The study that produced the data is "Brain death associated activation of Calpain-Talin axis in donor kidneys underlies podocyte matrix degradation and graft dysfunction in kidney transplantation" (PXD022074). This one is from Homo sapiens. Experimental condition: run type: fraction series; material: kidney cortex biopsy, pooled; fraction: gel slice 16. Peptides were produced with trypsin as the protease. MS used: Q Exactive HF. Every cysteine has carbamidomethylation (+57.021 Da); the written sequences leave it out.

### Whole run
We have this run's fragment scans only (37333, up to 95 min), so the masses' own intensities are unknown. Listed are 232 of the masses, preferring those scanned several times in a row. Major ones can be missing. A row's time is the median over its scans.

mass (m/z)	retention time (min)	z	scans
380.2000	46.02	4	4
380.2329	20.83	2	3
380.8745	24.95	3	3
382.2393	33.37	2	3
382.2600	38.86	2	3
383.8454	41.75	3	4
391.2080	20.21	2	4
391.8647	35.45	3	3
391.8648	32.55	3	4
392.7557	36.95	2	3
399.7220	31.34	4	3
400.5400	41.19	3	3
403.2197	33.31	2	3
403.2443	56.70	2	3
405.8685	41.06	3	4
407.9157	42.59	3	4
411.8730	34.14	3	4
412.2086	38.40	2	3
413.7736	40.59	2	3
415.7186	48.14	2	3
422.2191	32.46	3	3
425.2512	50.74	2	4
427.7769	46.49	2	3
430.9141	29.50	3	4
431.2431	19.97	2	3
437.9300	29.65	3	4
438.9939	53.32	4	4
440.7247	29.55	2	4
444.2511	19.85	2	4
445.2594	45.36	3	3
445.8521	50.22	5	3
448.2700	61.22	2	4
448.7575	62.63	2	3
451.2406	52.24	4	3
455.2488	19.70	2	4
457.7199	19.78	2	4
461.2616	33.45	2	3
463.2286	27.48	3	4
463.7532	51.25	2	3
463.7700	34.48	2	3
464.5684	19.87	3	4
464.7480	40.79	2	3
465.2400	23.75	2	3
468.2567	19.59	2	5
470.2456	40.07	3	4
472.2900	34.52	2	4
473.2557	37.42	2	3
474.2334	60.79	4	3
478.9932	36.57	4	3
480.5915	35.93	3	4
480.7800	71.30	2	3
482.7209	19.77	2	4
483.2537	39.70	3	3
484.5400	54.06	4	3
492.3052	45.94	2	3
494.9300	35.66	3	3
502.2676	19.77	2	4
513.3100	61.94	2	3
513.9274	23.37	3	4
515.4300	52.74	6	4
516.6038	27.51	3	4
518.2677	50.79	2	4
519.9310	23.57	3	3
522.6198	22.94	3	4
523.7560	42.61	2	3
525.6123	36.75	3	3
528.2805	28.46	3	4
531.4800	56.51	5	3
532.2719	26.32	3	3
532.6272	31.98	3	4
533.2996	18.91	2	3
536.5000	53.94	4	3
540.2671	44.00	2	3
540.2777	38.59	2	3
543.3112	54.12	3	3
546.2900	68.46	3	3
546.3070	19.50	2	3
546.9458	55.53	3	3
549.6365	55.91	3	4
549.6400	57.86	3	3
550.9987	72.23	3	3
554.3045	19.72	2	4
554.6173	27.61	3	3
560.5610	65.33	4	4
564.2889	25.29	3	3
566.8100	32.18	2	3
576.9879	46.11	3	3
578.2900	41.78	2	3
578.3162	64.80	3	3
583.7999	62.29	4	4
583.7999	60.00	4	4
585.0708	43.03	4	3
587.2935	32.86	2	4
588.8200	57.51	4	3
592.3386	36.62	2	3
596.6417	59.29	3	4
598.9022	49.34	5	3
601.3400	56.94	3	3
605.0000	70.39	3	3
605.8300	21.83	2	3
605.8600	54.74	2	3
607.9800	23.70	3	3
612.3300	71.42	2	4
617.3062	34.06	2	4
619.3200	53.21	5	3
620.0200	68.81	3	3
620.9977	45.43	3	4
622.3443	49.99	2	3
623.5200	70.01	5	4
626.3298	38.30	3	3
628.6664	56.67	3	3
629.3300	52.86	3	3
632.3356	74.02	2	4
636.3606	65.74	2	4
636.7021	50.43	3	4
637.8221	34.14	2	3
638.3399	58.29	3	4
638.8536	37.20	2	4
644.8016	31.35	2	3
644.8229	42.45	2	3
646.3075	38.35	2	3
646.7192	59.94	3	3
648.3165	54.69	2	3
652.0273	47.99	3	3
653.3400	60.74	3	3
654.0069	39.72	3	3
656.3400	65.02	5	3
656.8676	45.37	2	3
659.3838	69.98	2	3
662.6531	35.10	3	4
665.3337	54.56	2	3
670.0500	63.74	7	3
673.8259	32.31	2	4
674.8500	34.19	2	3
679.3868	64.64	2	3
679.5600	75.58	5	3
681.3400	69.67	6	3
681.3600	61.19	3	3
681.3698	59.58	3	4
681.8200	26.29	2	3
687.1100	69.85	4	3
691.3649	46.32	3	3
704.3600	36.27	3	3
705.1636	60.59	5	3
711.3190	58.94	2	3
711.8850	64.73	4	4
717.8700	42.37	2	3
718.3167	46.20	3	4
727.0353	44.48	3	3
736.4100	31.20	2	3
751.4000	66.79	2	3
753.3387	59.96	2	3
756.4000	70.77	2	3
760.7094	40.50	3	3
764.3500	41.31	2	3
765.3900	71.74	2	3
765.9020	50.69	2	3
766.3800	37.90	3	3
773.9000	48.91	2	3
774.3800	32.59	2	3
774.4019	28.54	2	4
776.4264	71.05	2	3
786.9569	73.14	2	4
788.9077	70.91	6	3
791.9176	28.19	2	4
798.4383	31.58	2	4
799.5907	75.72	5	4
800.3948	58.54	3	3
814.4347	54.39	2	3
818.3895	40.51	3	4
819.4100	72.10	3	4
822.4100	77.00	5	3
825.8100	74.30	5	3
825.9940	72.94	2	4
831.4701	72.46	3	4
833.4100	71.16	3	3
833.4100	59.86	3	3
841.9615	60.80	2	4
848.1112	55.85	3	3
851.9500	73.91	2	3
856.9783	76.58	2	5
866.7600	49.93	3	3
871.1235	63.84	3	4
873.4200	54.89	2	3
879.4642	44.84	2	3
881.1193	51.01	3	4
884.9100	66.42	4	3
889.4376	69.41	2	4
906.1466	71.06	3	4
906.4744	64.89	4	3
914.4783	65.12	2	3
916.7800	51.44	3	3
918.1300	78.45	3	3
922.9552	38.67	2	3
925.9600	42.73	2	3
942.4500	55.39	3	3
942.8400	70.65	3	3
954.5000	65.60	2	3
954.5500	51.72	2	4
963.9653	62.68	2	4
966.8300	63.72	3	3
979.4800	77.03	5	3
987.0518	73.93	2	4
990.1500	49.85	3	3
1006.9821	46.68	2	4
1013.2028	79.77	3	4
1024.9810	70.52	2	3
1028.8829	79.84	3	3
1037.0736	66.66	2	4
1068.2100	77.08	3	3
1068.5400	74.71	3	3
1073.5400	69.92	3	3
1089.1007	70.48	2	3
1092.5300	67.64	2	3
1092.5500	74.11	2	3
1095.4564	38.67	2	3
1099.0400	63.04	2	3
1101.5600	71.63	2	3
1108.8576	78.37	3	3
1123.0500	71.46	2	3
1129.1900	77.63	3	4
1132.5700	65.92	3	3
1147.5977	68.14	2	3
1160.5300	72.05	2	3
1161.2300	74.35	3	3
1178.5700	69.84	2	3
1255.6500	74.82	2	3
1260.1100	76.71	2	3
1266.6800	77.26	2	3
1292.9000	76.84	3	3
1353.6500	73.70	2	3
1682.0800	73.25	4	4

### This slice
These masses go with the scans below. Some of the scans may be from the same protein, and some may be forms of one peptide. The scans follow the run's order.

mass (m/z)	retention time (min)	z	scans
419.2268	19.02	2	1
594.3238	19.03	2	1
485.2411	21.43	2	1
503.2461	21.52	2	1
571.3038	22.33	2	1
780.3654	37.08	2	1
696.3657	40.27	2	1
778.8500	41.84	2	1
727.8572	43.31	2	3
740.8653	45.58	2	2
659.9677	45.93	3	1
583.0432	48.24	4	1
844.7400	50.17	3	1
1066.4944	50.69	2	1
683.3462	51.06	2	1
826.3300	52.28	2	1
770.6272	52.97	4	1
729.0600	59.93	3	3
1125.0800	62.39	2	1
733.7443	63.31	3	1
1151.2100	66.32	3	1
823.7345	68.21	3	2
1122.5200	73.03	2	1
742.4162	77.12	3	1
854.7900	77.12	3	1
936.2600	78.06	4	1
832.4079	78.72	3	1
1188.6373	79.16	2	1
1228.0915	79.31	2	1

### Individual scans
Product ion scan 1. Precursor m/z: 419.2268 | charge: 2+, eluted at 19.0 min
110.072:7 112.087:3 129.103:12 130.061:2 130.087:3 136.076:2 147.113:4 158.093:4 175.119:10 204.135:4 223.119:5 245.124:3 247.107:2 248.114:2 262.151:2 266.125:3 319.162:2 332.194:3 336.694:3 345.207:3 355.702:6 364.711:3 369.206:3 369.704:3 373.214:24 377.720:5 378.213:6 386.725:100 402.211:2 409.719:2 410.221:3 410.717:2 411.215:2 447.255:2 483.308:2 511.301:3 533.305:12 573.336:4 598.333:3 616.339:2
Peptide: QYVKDGK
Probability correct: 90%
Protein: Inorganic pyrophosphatase 2, mitochondrial (PPA2, Q9H2U2)
Explained peaks: y1-H2O (129.103), y2 (204.135), y1 (147.113), parent-H2O^2 (410.221), y1-NH3 (130.087), y3 (319.162), parent-NH3^2 (410.717), y4 (447.255), immonium Y (136.076)

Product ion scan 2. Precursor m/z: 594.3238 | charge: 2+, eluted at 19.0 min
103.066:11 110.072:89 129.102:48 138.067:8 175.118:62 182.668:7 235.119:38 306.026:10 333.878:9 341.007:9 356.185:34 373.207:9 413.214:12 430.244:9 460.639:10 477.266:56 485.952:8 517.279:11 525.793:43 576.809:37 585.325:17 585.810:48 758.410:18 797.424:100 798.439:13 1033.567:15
Peptide: HPRPAAQPSAR
Probability correct: 99%
Protein: Mitochondrial carrier homolog 1 (MTCH1, Q9NZJ7)
Explained peaks: y8 (797.424), immonium H (110.072), y1 (175.118), y9^2 (477.266), parent-NH3^2 (585.810), y10^2 (525.793), b2 (235.119), b7 (758.410), parent-H2O^2 (585.325), y4-NH3 (413.214), y10-NH3^2 (517.279), y4 (430.244), b3-H2O (373.207)

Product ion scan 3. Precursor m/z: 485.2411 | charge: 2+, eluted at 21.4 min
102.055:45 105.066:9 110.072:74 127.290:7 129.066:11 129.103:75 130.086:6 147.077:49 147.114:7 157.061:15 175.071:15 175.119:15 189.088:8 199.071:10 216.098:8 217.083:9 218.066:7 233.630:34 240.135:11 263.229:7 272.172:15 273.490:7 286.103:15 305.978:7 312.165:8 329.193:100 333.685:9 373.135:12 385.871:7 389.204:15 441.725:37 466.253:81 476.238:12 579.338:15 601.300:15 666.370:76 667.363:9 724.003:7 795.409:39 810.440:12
Peptide: SSESLHGPR
Probability correct: 99%
Protein: Lys-63-specific deubiquitinase BRCC36 (BRCC3, P46736)
Explained peaks: y3 (329.193), y4 (466.253), y6 (666.370), immonium H (110.072), a2 (147.077), immonium E (102.055), y7 (795.409), y8^2 (441.725), y4^2 (233.630), y5 (579.338), y1 (175.119), b3-H2O (286.103), b2 (175.071), y7-H2O^2 (389.204), y2 (272.172), b2-H2O (157.061), parent-H2O^2 (476.238), b4-H2O (373.135), SE-H2O internal (199.071), y6^2 (333.685), SE internal (217.083), y3-NH3 (312.165), SE-CO internal (189.088)

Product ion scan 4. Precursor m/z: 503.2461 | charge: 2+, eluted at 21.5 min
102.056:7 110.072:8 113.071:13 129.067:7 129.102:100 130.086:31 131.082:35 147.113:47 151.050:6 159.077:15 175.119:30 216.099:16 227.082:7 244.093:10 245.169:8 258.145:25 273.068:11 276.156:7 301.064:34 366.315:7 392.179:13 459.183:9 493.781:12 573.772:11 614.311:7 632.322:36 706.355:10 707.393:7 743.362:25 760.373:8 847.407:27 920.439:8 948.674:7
Peptide: GTSQENIEK
Probability correct: 99%
Protein: Phytanoyl-CoA dioxygenase, peroxisomal (PHYH, O14832)
Explained peaks: y1-H2O (129.102), y1 (147.113), y5 (632.322), a2 (131.082), y1-NH3 (130.086), y7 (847.407), y6-NH3 (743.362), y2-H2O (258.145), SQ internal (216.099), b2 (159.077), EN internal (244.093), SQEN internal (459.183), y6 (760.373), y5-H2O (614.311), y2 (276.156), immonium E (102.056)

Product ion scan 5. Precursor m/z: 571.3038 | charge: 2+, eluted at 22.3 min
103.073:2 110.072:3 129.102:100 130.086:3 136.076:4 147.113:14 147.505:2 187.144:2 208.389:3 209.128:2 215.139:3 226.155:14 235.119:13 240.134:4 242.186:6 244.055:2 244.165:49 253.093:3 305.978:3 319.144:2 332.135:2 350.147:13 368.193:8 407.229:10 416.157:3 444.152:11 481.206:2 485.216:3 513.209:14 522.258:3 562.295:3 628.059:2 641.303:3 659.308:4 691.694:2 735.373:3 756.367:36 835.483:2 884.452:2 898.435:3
Peptide: GSLKPHDYPK
Probability correct: 99%
Protein: Phytanoyl-CoA dioxygenase, peroxisomal (PHYH, O14832)
Explained peaks: y1-H2O (129.102), y2 (244.165), y6 (756.367), PHDY internal (513.209), y2-H2O (226.155), y1 (147.113), PH internal (235.119), PHD internal (350.147), y3 (407.229), b7^2 (368.193), LK internal (242.186), b3-H2O (240.134), immonium Y (136.076), y5 (659.308), parent-H2O^2 (562.295), b7 (735.373), HD internal (253.093), y4 (522.258), b8 (898.435), y1-NH3 (130.086), HDY internal (416.157), immonium H (110.072), y5-H2O (641.303), y7 (884.452)

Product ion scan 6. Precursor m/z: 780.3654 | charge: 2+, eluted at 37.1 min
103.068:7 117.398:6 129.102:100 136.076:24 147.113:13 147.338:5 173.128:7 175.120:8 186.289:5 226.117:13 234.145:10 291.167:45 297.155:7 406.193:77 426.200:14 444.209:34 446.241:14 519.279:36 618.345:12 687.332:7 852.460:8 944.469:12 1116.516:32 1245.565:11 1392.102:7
Peptide: ADKEGDYYVLN(+0.98)GSK
Probability correct: 99%
Protein: Short/branched chain specific acyl-CoA dehydrogenase, mitochondrial (ACADSB, P45954)
Explained peaks: y1-H2O (129.102), y4 (406.193), y3 (291.167), y5 (519.279), b4 (444.209), y10 (1116.516), immonium Y (136.076), b4-H2O (426.200), y1 (147.113), y8 (944.469), y6 (618.345), y11 (1245.565), y2 (234.145), y12^2 (687.332), b3-H2O (297.155)

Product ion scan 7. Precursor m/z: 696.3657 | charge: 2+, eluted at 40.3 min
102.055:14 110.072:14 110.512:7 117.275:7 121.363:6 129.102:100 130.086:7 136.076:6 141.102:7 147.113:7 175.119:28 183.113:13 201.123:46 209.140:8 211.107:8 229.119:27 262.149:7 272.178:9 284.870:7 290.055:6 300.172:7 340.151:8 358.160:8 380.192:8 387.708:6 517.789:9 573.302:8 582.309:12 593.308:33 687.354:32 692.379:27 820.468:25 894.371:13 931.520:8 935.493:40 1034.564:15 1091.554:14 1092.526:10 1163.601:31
Peptide: EVEVDKVSMLSR
Probability correct: 99%
Protein: Guanine nucleotide-binding protein subunit alpha-14 (GNA14, O95837)
Explained peaks: a2 (201.123), y8 (935.493), y5 (593.308), parent-H2O^2 (687.354), y10 (1163.601), y1 (175.119), y6 (692.379), b2 (229.119), y7 (820.468), y9 (1034.564), a1 (102.055), y10^2 (582.309), y9^2 (517.789), y10-H2O^2 (573.302), b3 (358.160), b2-H2O (211.107), b3-H2O (340.151), y2 (262.149)

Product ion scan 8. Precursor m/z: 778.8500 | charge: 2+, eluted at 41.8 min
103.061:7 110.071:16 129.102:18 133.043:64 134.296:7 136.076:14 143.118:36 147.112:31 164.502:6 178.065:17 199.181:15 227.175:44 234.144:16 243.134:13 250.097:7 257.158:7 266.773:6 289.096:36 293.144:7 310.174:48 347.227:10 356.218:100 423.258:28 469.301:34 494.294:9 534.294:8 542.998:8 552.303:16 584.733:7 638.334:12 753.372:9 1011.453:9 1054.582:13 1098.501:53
Peptide: GICQSEEN(+0.98)GSFLSK
Probability correct: 95%
Protein: DENN domain-containing protein 10 (DENND10, Q8TCE6) (or a close relative)
Explained peaks: immonium C(cam) (133.043), y10 (1098.501), a2 (143.118), y1 (147.112), y1-H2O (129.102), y2 (234.144), y6 (638.334), y3 (347.227), y7 (753.372), y4 (494.294), y9 (1011.453)

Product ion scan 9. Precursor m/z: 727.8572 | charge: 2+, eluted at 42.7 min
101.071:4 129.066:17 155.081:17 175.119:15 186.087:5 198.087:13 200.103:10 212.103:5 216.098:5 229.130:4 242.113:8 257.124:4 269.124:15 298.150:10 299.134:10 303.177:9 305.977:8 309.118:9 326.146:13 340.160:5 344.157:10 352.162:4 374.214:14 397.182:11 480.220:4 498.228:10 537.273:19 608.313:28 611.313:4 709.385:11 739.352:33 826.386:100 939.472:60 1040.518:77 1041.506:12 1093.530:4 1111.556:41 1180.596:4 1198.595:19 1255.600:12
Peptide: AGAGSATLSMAYAGAR
Probability correct: 99%
Protein: Malate dehydrogenase, mitochondrial (MDH2, P40926)
Explained peaks: y8 (826.386), y10 (1040.518), y9 (939.472), y11 (1111.556), y7 (739.352), y6 (608.313), y12 (1198.595), y5 (537.273), b2 (129.066), y1 (175.119), y4 (374.214), b5-H2O (326.146), AGS-H2O internal (198.087), y13 (1255.600), b6-H2O (397.182), b5 (344.157), b3 (200.103), b7-H2O (498.228), y3 (303.177), GAG internal (186.087), AGS internal (216.098), a2 (101.071), b4 (257.124), y2-NH3 (229.130), b8-H2O (611.313)

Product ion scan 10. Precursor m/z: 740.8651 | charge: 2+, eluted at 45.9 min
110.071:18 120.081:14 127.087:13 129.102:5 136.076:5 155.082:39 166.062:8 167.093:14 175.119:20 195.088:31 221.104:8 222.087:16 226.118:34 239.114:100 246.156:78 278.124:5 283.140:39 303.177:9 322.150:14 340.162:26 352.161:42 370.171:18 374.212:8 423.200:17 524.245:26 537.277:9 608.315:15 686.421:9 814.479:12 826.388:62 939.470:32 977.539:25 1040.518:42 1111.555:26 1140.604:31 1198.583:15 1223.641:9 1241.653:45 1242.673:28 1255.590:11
Compared with scan 9, the neutral mass is about 26.02 Da heavier. The peaks in common include that scan's y4, y5, y6, y8, y9, y10, y11 and y12. Shifted by that mass: scan 9's b2 to 155.082, b3 to 226.118, b4 to 283.140, b5 to 370.171.
Peptide: (+26.02)-AGAGSATLSMAYAGAR
Probability correct: 90%
Protein: Malate dehydrogenase, mitochondrial (MDH2, P40926)
Explained peaks: y2 (246.156), y8 (826.388), y10 (1040.518), b5-H2O (352.161), b2 (155.082), b4 (283.140), b3 (226.118), y9 (939.470), b7-H2O (524.245), y11 (1111.555), y1 (175.119), b5 (370.171), b6-H2O (423.200), y6 (608.315), y12 (1198.583), a2 (127.087), y3 (303.177), y5 (537.277), y4 (374.212), immonium Y (136.076)

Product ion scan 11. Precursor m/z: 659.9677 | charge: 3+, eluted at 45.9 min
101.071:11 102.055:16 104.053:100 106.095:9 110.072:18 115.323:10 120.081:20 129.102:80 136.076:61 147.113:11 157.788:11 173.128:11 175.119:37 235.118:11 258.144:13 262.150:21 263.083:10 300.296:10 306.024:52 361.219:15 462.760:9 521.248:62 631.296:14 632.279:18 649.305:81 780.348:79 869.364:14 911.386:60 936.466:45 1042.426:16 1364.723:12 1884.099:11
Peptide: VVKETSYEMMMQCVSR
Probability correct: 99%
Protein: Mitochondrial carrier homolog 1 (MTCH1, Q9NZJ7)
Explained peaks: immonium M (104.053), y5 (649.305), y6 (780.348), y4 (521.248), immonium Y (136.076), y7 (911.386), b8 (936.466), y1 (175.119), y2 (262.150), y5-NH3 (632.279), y8 (1042.426), immonium E (102.055), y3 (361.219), y5-H2O (631.296), KE internal (258.144), immonium Q (101.071)

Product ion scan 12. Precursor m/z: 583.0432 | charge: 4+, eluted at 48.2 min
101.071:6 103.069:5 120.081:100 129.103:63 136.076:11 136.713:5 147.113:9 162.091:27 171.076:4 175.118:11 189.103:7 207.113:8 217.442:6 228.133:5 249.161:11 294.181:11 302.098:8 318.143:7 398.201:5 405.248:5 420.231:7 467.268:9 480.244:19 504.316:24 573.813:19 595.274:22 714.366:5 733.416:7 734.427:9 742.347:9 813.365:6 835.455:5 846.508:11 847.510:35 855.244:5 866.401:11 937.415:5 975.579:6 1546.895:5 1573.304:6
Peptide: LYKVPDGKPENQFAFN(+0.98)GEFK
Probability correct: 90%
Protein: Inorganic pyrophosphatase 2, mitochondrial (PPA2, Q9H2U2)
Explained peaks: immonium F (120.081), y1-H2O (129.103), b4 (504.316), y5 (595.274), y4 (480.244), y2 (294.181), a2 (249.161), immonium Y (136.076), y6 (742.347), y1 (147.113), N(+0.98)GE internal (302.098), y7 (813.365), immonium Q (101.071), b3 (405.248), PDGK internal (398.201)

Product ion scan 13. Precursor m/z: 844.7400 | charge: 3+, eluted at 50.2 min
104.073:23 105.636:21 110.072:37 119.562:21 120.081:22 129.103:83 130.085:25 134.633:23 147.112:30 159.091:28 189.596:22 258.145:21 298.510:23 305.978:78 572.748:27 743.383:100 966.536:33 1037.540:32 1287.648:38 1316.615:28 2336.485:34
Peptide: none found

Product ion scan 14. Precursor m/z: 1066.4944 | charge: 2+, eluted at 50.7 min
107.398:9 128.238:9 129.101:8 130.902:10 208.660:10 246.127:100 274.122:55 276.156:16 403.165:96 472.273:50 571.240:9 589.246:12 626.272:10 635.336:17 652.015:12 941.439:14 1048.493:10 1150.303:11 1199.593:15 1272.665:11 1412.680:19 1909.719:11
Peptide: CIEWMGGVGYTKDYPVEK
Probability correct: 90%
Protein: Short/branched chain specific acyl-CoA dehydrogenase, mitochondrial (ACADSB, P45954)
Explained peaks: a2 (246.127), b3 (403.165), b2 (274.122), y4 (472.273), y13 (1412.680), y5 (635.336), y2 (276.156), y10 (1199.593), b4 (589.246), b4-H2O (571.240), y1-H2O (129.101)

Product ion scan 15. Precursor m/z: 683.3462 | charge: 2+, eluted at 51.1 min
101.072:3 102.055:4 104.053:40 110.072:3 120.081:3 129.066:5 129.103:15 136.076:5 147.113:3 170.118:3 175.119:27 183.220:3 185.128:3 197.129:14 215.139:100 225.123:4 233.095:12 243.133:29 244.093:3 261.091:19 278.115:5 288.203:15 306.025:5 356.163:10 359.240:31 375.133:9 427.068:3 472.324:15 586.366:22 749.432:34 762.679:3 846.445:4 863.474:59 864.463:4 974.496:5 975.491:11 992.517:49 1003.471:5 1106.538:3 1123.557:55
Peptide: EIMENYNIALR
Probability correct: 99%
Protein: Complement factor H (CFH, P08603) (or a close relative)
Explained peaks: a2 (215.139), y7 (863.474), y9 (1123.557), y8 (992.517), immonium M (104.053), y6 (749.432), y3 (359.240), b2 (243.133), y1 (175.119), y5 (586.366), ME internal (261.091), y4 (472.324), y2 (288.203), ME-CO internal (233.095), y8-NH3 (975.491), b3-H2O (356.163), MEN internal (375.133), y8-H2O (974.496), immonium Y (136.076), NY internal (278.115), a1 (102.055), y7-NH3 (846.445), b2-H2O (225.123), y9-NH3 (1106.538), EN internal (244.093), IA internal (185.128)

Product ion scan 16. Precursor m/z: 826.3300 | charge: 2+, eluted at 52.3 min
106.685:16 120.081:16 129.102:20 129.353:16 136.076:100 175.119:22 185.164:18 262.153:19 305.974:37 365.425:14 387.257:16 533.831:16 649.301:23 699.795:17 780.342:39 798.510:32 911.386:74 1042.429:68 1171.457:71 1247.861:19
Against scan 11, this peptide measures about 326.24 Da lighter. Shared peaks include scan 11's y1, y2, y5, y6, y7 and y8.
Peptide: ETSYEMMMQCVSR
Probability correct: 99%
Protein: Mitochondrial carrier homolog 1 (MTCH1, Q9NZJ7)
Explained peaks: immonium Y (136.076), y7 (911.386), y9 (1171.457), y8 (1042.429), y6 (780.342), y5 (649.301), y1 (175.119), y2 (262.153)

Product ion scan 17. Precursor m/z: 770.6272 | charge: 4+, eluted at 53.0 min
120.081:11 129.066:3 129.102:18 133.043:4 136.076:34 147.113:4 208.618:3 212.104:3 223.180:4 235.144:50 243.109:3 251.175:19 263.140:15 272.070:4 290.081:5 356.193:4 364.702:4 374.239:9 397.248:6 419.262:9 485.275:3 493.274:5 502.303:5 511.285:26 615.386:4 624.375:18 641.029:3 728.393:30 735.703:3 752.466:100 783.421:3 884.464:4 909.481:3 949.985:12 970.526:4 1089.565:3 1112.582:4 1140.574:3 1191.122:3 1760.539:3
Peptide: YVECFTGPNIMAMHTMLINKPPDSGKK
Probability correct: 90%
Protein: Phytanoyl-CoA dioxygenase, peroxisomal (PHYH, O14832)
Explained peaks: a2 (235.144), immonium Y (136.076), y7 (728.393), y1-H2O (129.102), b2 (263.140), y17^2 (949.985), immonium F (120.081), y4 (419.262), EC internal (290.081), EC-H2O internal (272.070), y7-NH3^2 (356.193), y7^2 (364.702), y1 (147.113), y9 (970.526), y16^2 (884.464), immonium C(cam) (133.043), PN internal (212.104), y22^2 (1191.122), y21^2 (1140.574), y14^2 (783.421)

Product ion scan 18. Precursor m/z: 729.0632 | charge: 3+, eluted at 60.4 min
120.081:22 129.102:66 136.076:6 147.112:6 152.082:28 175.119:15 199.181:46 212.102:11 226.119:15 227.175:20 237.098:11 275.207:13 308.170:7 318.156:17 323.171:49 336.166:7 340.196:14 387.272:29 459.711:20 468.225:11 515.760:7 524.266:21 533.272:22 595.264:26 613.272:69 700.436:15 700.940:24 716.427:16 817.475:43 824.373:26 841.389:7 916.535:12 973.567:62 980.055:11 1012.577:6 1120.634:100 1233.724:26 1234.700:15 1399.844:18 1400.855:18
Peptide: (+42.01)-HGVYNPNKIFGVTTLDIVR
Probability correct: 85%
Protein: Malate dehydrogenase, mitochondrial (MDH2, P40926)
Explained peaks: y10 (1120.634), b5 (613.272), y9 (973.567), y7 (817.475), y3 (387.272), a1 (152.082), b5-H2O (595.264), y11 (1233.724), b7 (824.373), immonium F (120.081), b9^2 (533.272), b9-H2O^2 (524.266), b3-H2O (318.156), y6 (716.427), y1 (175.119), PNK internal (340.196), y8 (916.535), b2 (237.098), b8-NH3^2 (468.225), NP internal (212.102), b3 (336.166), a3 (308.170), immonium Y (136.076)

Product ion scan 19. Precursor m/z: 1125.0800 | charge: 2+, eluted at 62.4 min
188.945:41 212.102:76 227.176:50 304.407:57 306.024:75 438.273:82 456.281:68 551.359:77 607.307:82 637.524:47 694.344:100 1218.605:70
Peptide: LIQTIWTSSPNDVVSPSEFK via the M+1 peak
Probability correct: 90%
Protein: Ubiquitin carboxyl-terminal hydrolase 2 (USP2, O75604)
Explained peaks: y6 (694.344), y5 (607.307), b4-H2O (438.273), b5-H2O (551.359), PN internal (212.102), y11 (1218.605), b4 (456.281), b2 (227.176)

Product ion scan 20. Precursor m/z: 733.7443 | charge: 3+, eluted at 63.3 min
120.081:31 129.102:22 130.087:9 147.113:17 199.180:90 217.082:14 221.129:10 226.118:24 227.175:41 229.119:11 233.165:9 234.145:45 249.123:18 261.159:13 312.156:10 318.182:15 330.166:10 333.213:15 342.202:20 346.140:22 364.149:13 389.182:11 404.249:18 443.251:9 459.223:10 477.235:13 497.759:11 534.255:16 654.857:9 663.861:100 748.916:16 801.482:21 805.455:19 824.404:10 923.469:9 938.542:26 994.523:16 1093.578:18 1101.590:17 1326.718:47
Peptide: ILDTFLGLPQYHGLQVAVSK
Probability correct: 99%
Protein: Protein amnionless (AMN, Q9BXJ7)
Explained peaks: y12^2 (663.861), a2 (199.180), y12 (1326.718), y2 (234.145), b2 (227.175), immonium F (120.081), y9 (938.542), PQ internal (226.118), DTF-H2O internal (346.140), y1-H2O (129.102), y8 (801.482), b3 (342.202), y15^2 (805.455), y4 (404.249), TF internal (249.123), y1 (147.113), y14^2 (748.916), y3 (333.213), FLG internal (318.182), DT internal (217.082), DTF internal (364.149), FL internal (261.159), LDTF internal (477.235), PQY internal (389.182), LD internal (229.119), LDT-H2O internal (312.156), TF-CO internal (221.129), LDT internal (330.166), y1-NH3 (130.087), y12-H2O^2 (654.857), b4 (443.251), FL-CO internal (233.165)

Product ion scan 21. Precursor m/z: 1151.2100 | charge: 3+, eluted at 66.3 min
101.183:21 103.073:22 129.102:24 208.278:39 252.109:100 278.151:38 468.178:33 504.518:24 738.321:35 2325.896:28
Peptide: NHSEGGGVIVNNTESILMSYDHVELTFNDMK via the M+1 peak
Probability correct: 50%
Protein: WW domain-binding protein 2 (WBP2, Q969T9), if the peptide is right
Explained peaks: b2 (252.109), y2 (278.151), b8 (738.321), b4 (468.178), y1-H2O (129.102)

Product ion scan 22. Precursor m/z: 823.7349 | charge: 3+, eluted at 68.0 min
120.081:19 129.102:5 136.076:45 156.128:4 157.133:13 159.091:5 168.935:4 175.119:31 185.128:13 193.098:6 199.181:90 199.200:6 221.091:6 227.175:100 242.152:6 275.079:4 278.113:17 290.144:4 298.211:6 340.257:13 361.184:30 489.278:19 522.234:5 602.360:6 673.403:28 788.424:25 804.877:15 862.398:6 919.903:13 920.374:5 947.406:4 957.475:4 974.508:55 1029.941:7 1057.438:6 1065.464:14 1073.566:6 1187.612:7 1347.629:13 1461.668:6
Peptide: LLLAGYDDFNCNVWDALKADR
Probability correct: 99%
Protein: Guanine nucleotide-binding protein G(I)/G(S)/G(T) subunit beta-1 (GNB1, P62873)
Explained peaks: b2 (227.175), a2 (199.181), y8 (974.508), immonium Y (136.076), y1 (175.119), y3 (361.184), y6 (673.403), y7 (788.424), immonium F (120.081), y4 (489.278), y13^2 (804.877), y18^2 (1065.464), y15^2 (919.903), LA internal (185.128), b3 (340.257), LA-CO internal (157.133), y11 (1347.629), y10 (1187.612), y17^2 (1029.941), y9 (1073.566), GY internal (221.091), LLA internal (298.211), GY-CO internal (193.098), y5 (602.360), y14^2 (862.398), y12 (1461.668), immonium W (159.091), y8-NH3 (957.475), y2 (290.144), NC internal (275.079)

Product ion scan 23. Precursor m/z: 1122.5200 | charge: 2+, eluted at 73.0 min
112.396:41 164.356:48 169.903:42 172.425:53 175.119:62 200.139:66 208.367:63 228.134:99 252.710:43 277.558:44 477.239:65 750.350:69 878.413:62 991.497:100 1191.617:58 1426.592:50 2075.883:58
Peptide: NLGNTCFMNSILQCLSNTR via the M+1 peak
Probability correct: 40%
Competing matches: NLGN(+0.98)TCFMNSILQCLSNTR (confidence 25%); NLGNTCFMN(+0.98)SILQCLSNTR (confidence 20%)
The 1 Da shift has two readings: isotope or deamidation.
Protein: Ubiquitin carboxyl-terminal hydrolase 2 (USP2, O75604)
Explained peaks, assuming the first: y8 (991.497), b2 (228.134), y6 (750.350), a2 (200.139), y4 (477.239), y7 (878.413), y1 (175.119), y10 (1191.617)

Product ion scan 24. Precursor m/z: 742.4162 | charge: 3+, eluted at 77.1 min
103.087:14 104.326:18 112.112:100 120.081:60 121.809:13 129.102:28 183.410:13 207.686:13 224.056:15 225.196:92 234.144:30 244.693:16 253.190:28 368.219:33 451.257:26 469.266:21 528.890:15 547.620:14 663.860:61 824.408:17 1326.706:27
Peptide: (+26.02)-ILDTFLGLPQYHGLQVAVSK
Probability correct: 40%
Protein: Protein amnionless (AMN, Q9BXJ7), if the peptide is right
Explained peaks: a1 (112.112), a2 (225.196), y12^2 (663.860), immonium F (120.081), b3 (368.219), y2 (234.144), y1-H2O (129.102), b2 (253.190), y12 (1326.706), b4-H2O (451.257), b4 (469.266)

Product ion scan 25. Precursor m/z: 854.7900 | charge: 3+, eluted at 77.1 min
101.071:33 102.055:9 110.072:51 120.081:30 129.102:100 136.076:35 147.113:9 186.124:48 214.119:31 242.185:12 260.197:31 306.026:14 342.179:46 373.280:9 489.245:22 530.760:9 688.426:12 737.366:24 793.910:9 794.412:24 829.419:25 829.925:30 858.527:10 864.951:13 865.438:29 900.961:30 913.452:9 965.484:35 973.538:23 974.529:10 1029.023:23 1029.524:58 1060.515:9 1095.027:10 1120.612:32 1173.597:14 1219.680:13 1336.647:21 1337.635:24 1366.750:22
Peptide: RFPPATENFLYHLAAAEQMLKI via the M+2 peak
Probability correct: 99%
Protein: DENN domain-containing protein 10 (DENND10, Q8TCE6) (or a close relative)
Explained peaks: b18^2 13C (1029.524), immonium H (110.072), FPP internal (342.179), immonium Y (136.076), immonium Q (101.071), y2 (260.197), AAA internal (214.119), immonium F (120.081), b14^2 13C (829.925), b14^2 (829.419), b13^2 13C (794.412), b12^2 (737.366), b18^2 (1029.023), b11 (1336.647), b10 (1173.597), b15^2 (864.951), y2-H2O (242.185), y9 (974.529), y3 (373.280), b13^2 (793.910), b8 (913.452), b9^2 (530.760), immonium E (102.055), b9 (1060.515)

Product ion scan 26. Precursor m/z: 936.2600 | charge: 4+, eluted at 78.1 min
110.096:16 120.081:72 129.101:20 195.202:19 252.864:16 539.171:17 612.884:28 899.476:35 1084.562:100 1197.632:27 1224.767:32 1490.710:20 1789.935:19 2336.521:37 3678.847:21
Peptide: KKLQGLVAATITPMTENGEINFSVIGQYVDYLVK via the M+2 peak
Probability correct: 35%
Competing matches: KKLQGLVAATITPMTEN(+0.98)GEINFSVIGQYVDYLVK via the M+1 peak (confidence 20%)
The 1 Da shift has two readings: isotope or deamidation.
Protein: N-acetylneuraminate lyase (NPL, Q9BXD5), if the peptide is right
Explained peaks, assuming the first: y9 (1084.562), immonium F (120.081), y7 (899.476), b12 (1224.767), b12^2 (612.884), y10 (1197.632), b2^2 (129.101)

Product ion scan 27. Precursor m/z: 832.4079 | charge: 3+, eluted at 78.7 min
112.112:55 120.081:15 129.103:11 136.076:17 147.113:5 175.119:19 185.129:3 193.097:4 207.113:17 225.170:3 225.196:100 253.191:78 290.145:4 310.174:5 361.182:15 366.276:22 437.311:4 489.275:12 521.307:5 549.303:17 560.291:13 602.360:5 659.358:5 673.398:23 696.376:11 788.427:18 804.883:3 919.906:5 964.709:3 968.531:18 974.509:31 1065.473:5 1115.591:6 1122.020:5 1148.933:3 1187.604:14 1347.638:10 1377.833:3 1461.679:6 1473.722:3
Relative to scan 22, the neutral mass is about 26.02 Da heavier. Shared peaks include that scan's y7, y8, y10, y11, y12, y13^2, y15^2 and y18^2. Moved by the same mass: scan 22's b2 to 253.191, b3 to 366.276.
Peptide: (+26.02)-LLLAGYDDFNCNVWDALKADR
Probability correct: 85%
Protein: Guanine nucleotide-binding protein G(I)/G(S)/G(T) subunit beta-1 (GNB1, P62873)
Explained peaks: a2 (225.196), b2 (253.191), a1 (112.112), y8 (974.509), y6 (673.398), b3 (366.276), y1 (175.119), y7 (788.427), immonium Y (136.076), y3 (361.182), immonium F (120.081), y10 (1187.604), y4 (489.275), y11 (1347.638), y12 (1461.679), y15^2 (919.906), y18^2 (1065.473), y5 (602.360), y19^2 (1122.020), b4 (437.311), y2 (290.145), y13^2 (804.883), LA internal (185.129)

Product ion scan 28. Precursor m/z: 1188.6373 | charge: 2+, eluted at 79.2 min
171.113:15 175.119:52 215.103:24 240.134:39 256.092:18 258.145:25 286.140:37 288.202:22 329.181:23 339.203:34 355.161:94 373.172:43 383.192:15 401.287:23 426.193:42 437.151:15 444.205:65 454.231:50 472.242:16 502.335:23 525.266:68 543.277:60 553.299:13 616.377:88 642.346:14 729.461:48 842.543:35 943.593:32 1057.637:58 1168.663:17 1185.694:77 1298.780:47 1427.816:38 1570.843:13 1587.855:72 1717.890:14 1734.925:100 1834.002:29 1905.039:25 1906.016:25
Peptide: VDASVAVFCEIQNTLINTLIR
Probability correct: 99%
Protein: Short/branched chain specific acyl-CoA dehydrogenase, mitochondrial (ACADSB, P45954)
Explained peaks: y14 (1734.925), b4-H2O (355.161), y5 (616.377), y10 (1185.694), y13 (1587.855), b6-H2O (525.266), b6 (543.277), y9 (1057.637), y1 (175.119), b5-H2O (454.231), y6 (729.461), y11 (1298.780), b4 (373.172), y12 (1427.816), b3 (286.140), y7 (842.543), y8 (943.593), y15 (1834.002), a3 (258.145), y16 (1905.039), b2 (215.103), y4 (502.335), y3 (401.287), NTL internal (329.181), y2 (288.202), y10-NH3 (1168.663), b5 (472.242), FCE internal (437.151), VA internal (171.113), b7 (642.346), y14-NH3 (1717.890)

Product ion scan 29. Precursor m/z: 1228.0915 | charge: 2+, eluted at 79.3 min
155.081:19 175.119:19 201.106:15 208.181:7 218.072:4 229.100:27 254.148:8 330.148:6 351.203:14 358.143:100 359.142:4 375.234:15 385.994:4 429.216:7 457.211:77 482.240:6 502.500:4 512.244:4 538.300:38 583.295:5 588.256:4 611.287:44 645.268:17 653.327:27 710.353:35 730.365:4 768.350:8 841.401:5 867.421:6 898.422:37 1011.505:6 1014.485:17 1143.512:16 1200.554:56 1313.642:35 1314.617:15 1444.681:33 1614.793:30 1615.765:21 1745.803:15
Peptide: (+26.02)-AGVPMEVMGLMLGEFVDDYTVR
Probability correct: 90%
Protein: 26S proteasome non-ATPase regulatory subunit 14 (PSMD14, O00487)
Explained peaks: PME internal (358.143), VPME internal (457.211), y10 (1200.554), b6 (611.287), y4 (538.300), b9 (898.422), b7 (710.353), y11 (1313.642), y12 (1444.681), y14 (1614.793), PM internal (229.100), y5 (653.327), b2 (155.081), y1 (175.119), y8 (1014.485), y9 (1143.512), y15 (1745.803), y3 (375.234), PM-CO internal (201.106), b4 (351.203), y6 (768.350), b3 (254.148), b5 (482.240), b10 (1011.505), y7 (867.421), a6 (583.295), b8 (841.401), PMEVM internal (588.256)

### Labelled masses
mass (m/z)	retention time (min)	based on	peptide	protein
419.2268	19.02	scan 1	QYVKDGK	PPA2
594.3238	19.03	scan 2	HPRPAAQPSAR	MTCH1
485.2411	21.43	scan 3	SSESLHGPR	BRCC3
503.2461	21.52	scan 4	GTSQENIEK	PHYH
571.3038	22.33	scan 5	GSLKPHDYPK	PHYH
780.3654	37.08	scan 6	ADKEGDYYVLN(+0.98)GSK	ACADSB
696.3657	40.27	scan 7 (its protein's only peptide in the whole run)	EVEVDKVSMLSR	GNA14 (rests on one peptide)
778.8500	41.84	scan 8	GICQSEEN(+0.98)GSFLSK	DENND10 (or a close relative)
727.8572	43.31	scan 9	AGAGSATLSMAYAGAR	MDH2
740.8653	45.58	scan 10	(+26.02)-AGAGSATLSMAYAGAR	MDH2
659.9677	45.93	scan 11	VVKETSYEMMMQCVSR	MTCH1
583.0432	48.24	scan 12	LYKVPDGKPENQFAFN(+0.98)GEFK	PPA2
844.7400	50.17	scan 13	unknown	-
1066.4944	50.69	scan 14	CIEWMGGVGYTKDYPVEK	ACADSB
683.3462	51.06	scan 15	EIMENYNIALR	CFH (or a close relative)
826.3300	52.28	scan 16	ETSYEMMMQCVSR	MTCH1
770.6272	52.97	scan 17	YVECFTGPNIMAMHTMLINKPPDSGKK	PHYH
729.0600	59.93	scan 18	(+42.01)-HGVYNPNKIFGVTTLDIVR	MDH2
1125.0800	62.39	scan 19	LIQTIWTSSPNDVVSPSEFK via the M+1 peak	USP2
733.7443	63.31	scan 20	ILDTFLGLPQYHGLQVAVSK	AMN
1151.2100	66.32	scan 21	NHSEGGGVIVNNTESILMSYDHVELTFNDMK via the M+1 peak (only a guess)	WBP2, if the peptide is right
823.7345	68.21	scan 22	LLLAGYDDFNCNVWDALKADR	GNB1
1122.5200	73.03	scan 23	NLGNTCFMNSILQCLSNTR via the M+1 peak (uncertain)	USP2
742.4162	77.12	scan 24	(+26.02)-ILDTFLGLPQYHGLQVAVSK (only a guess)	AMN, if the peptide is right
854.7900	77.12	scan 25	RFPPATENFLYHLAAAEQMLKI via the M+2 peak	DENND10 (or a close relative)
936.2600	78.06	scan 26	KKLQGLVAATITPMTENGEINFSVIGQYVDYLVK via the M+2 peak (only a guess)	NPL, if the peptide is right
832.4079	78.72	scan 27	(+26.02)-LLLAGYDDFNCNVWDALKADR	GNB1
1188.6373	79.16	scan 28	VDASVAVFCEIQNTLINTLIR	ACADSB
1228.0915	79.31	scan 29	(+26.02)-AGVPMEVMGLMLGEFVDDYTVR	PSMD14

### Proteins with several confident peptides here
- Scans 1 and 12: 2 peptides of Inorganic pyrophosphatase 2, mitochondrial (PPA2, Q9H2U2). These scans cover residues 119-125 and 240-259 of its 334 residues.
- Scans 2, 11 and 16: 3 peptides of Mitochondrial carrier homolog 1 (MTCH1, Q9NZJ7). These scans cover residues 53-63 and 194-209 of its 389 residues.
- Scans 4, 5 and 17: 3 peptides of Phytanoyl-CoA dioxygenase, peroxisomal (PHYH, O14832). These scans cover residues 142-168, 215-224 and 294-302 of its 338 residues.
- Scans 6, 14 and 28: 3 peptides of Short/branched chain specific acyl-CoA dehydrogenase, mitochondrial (ACADSB, P45954). These scans cover residues 131-151, 192-205 and 385-402 of its 432 residues.
- Scans 8 and 25: 2 peptides of DENN domain-containing protein 10 (DENND10, Q8TCE6). These scans cover residues 133-146 and 336-357 of its 357 residues. Each could also come from a close relative.
- Scans 9, 10 and 18: 2 peptides of Malate dehydrogenase, mitochondrial (MDH2, P40926). These scans cover residues 158-176 and 242-257 of its 338 residues.
- Scans 19 and 23: 2 peptides of Ubiquitin carboxyl-terminal hydrolase 2 (USP2, O75604). These scans cover residues 271-289 and 321-340 of its 605 residues.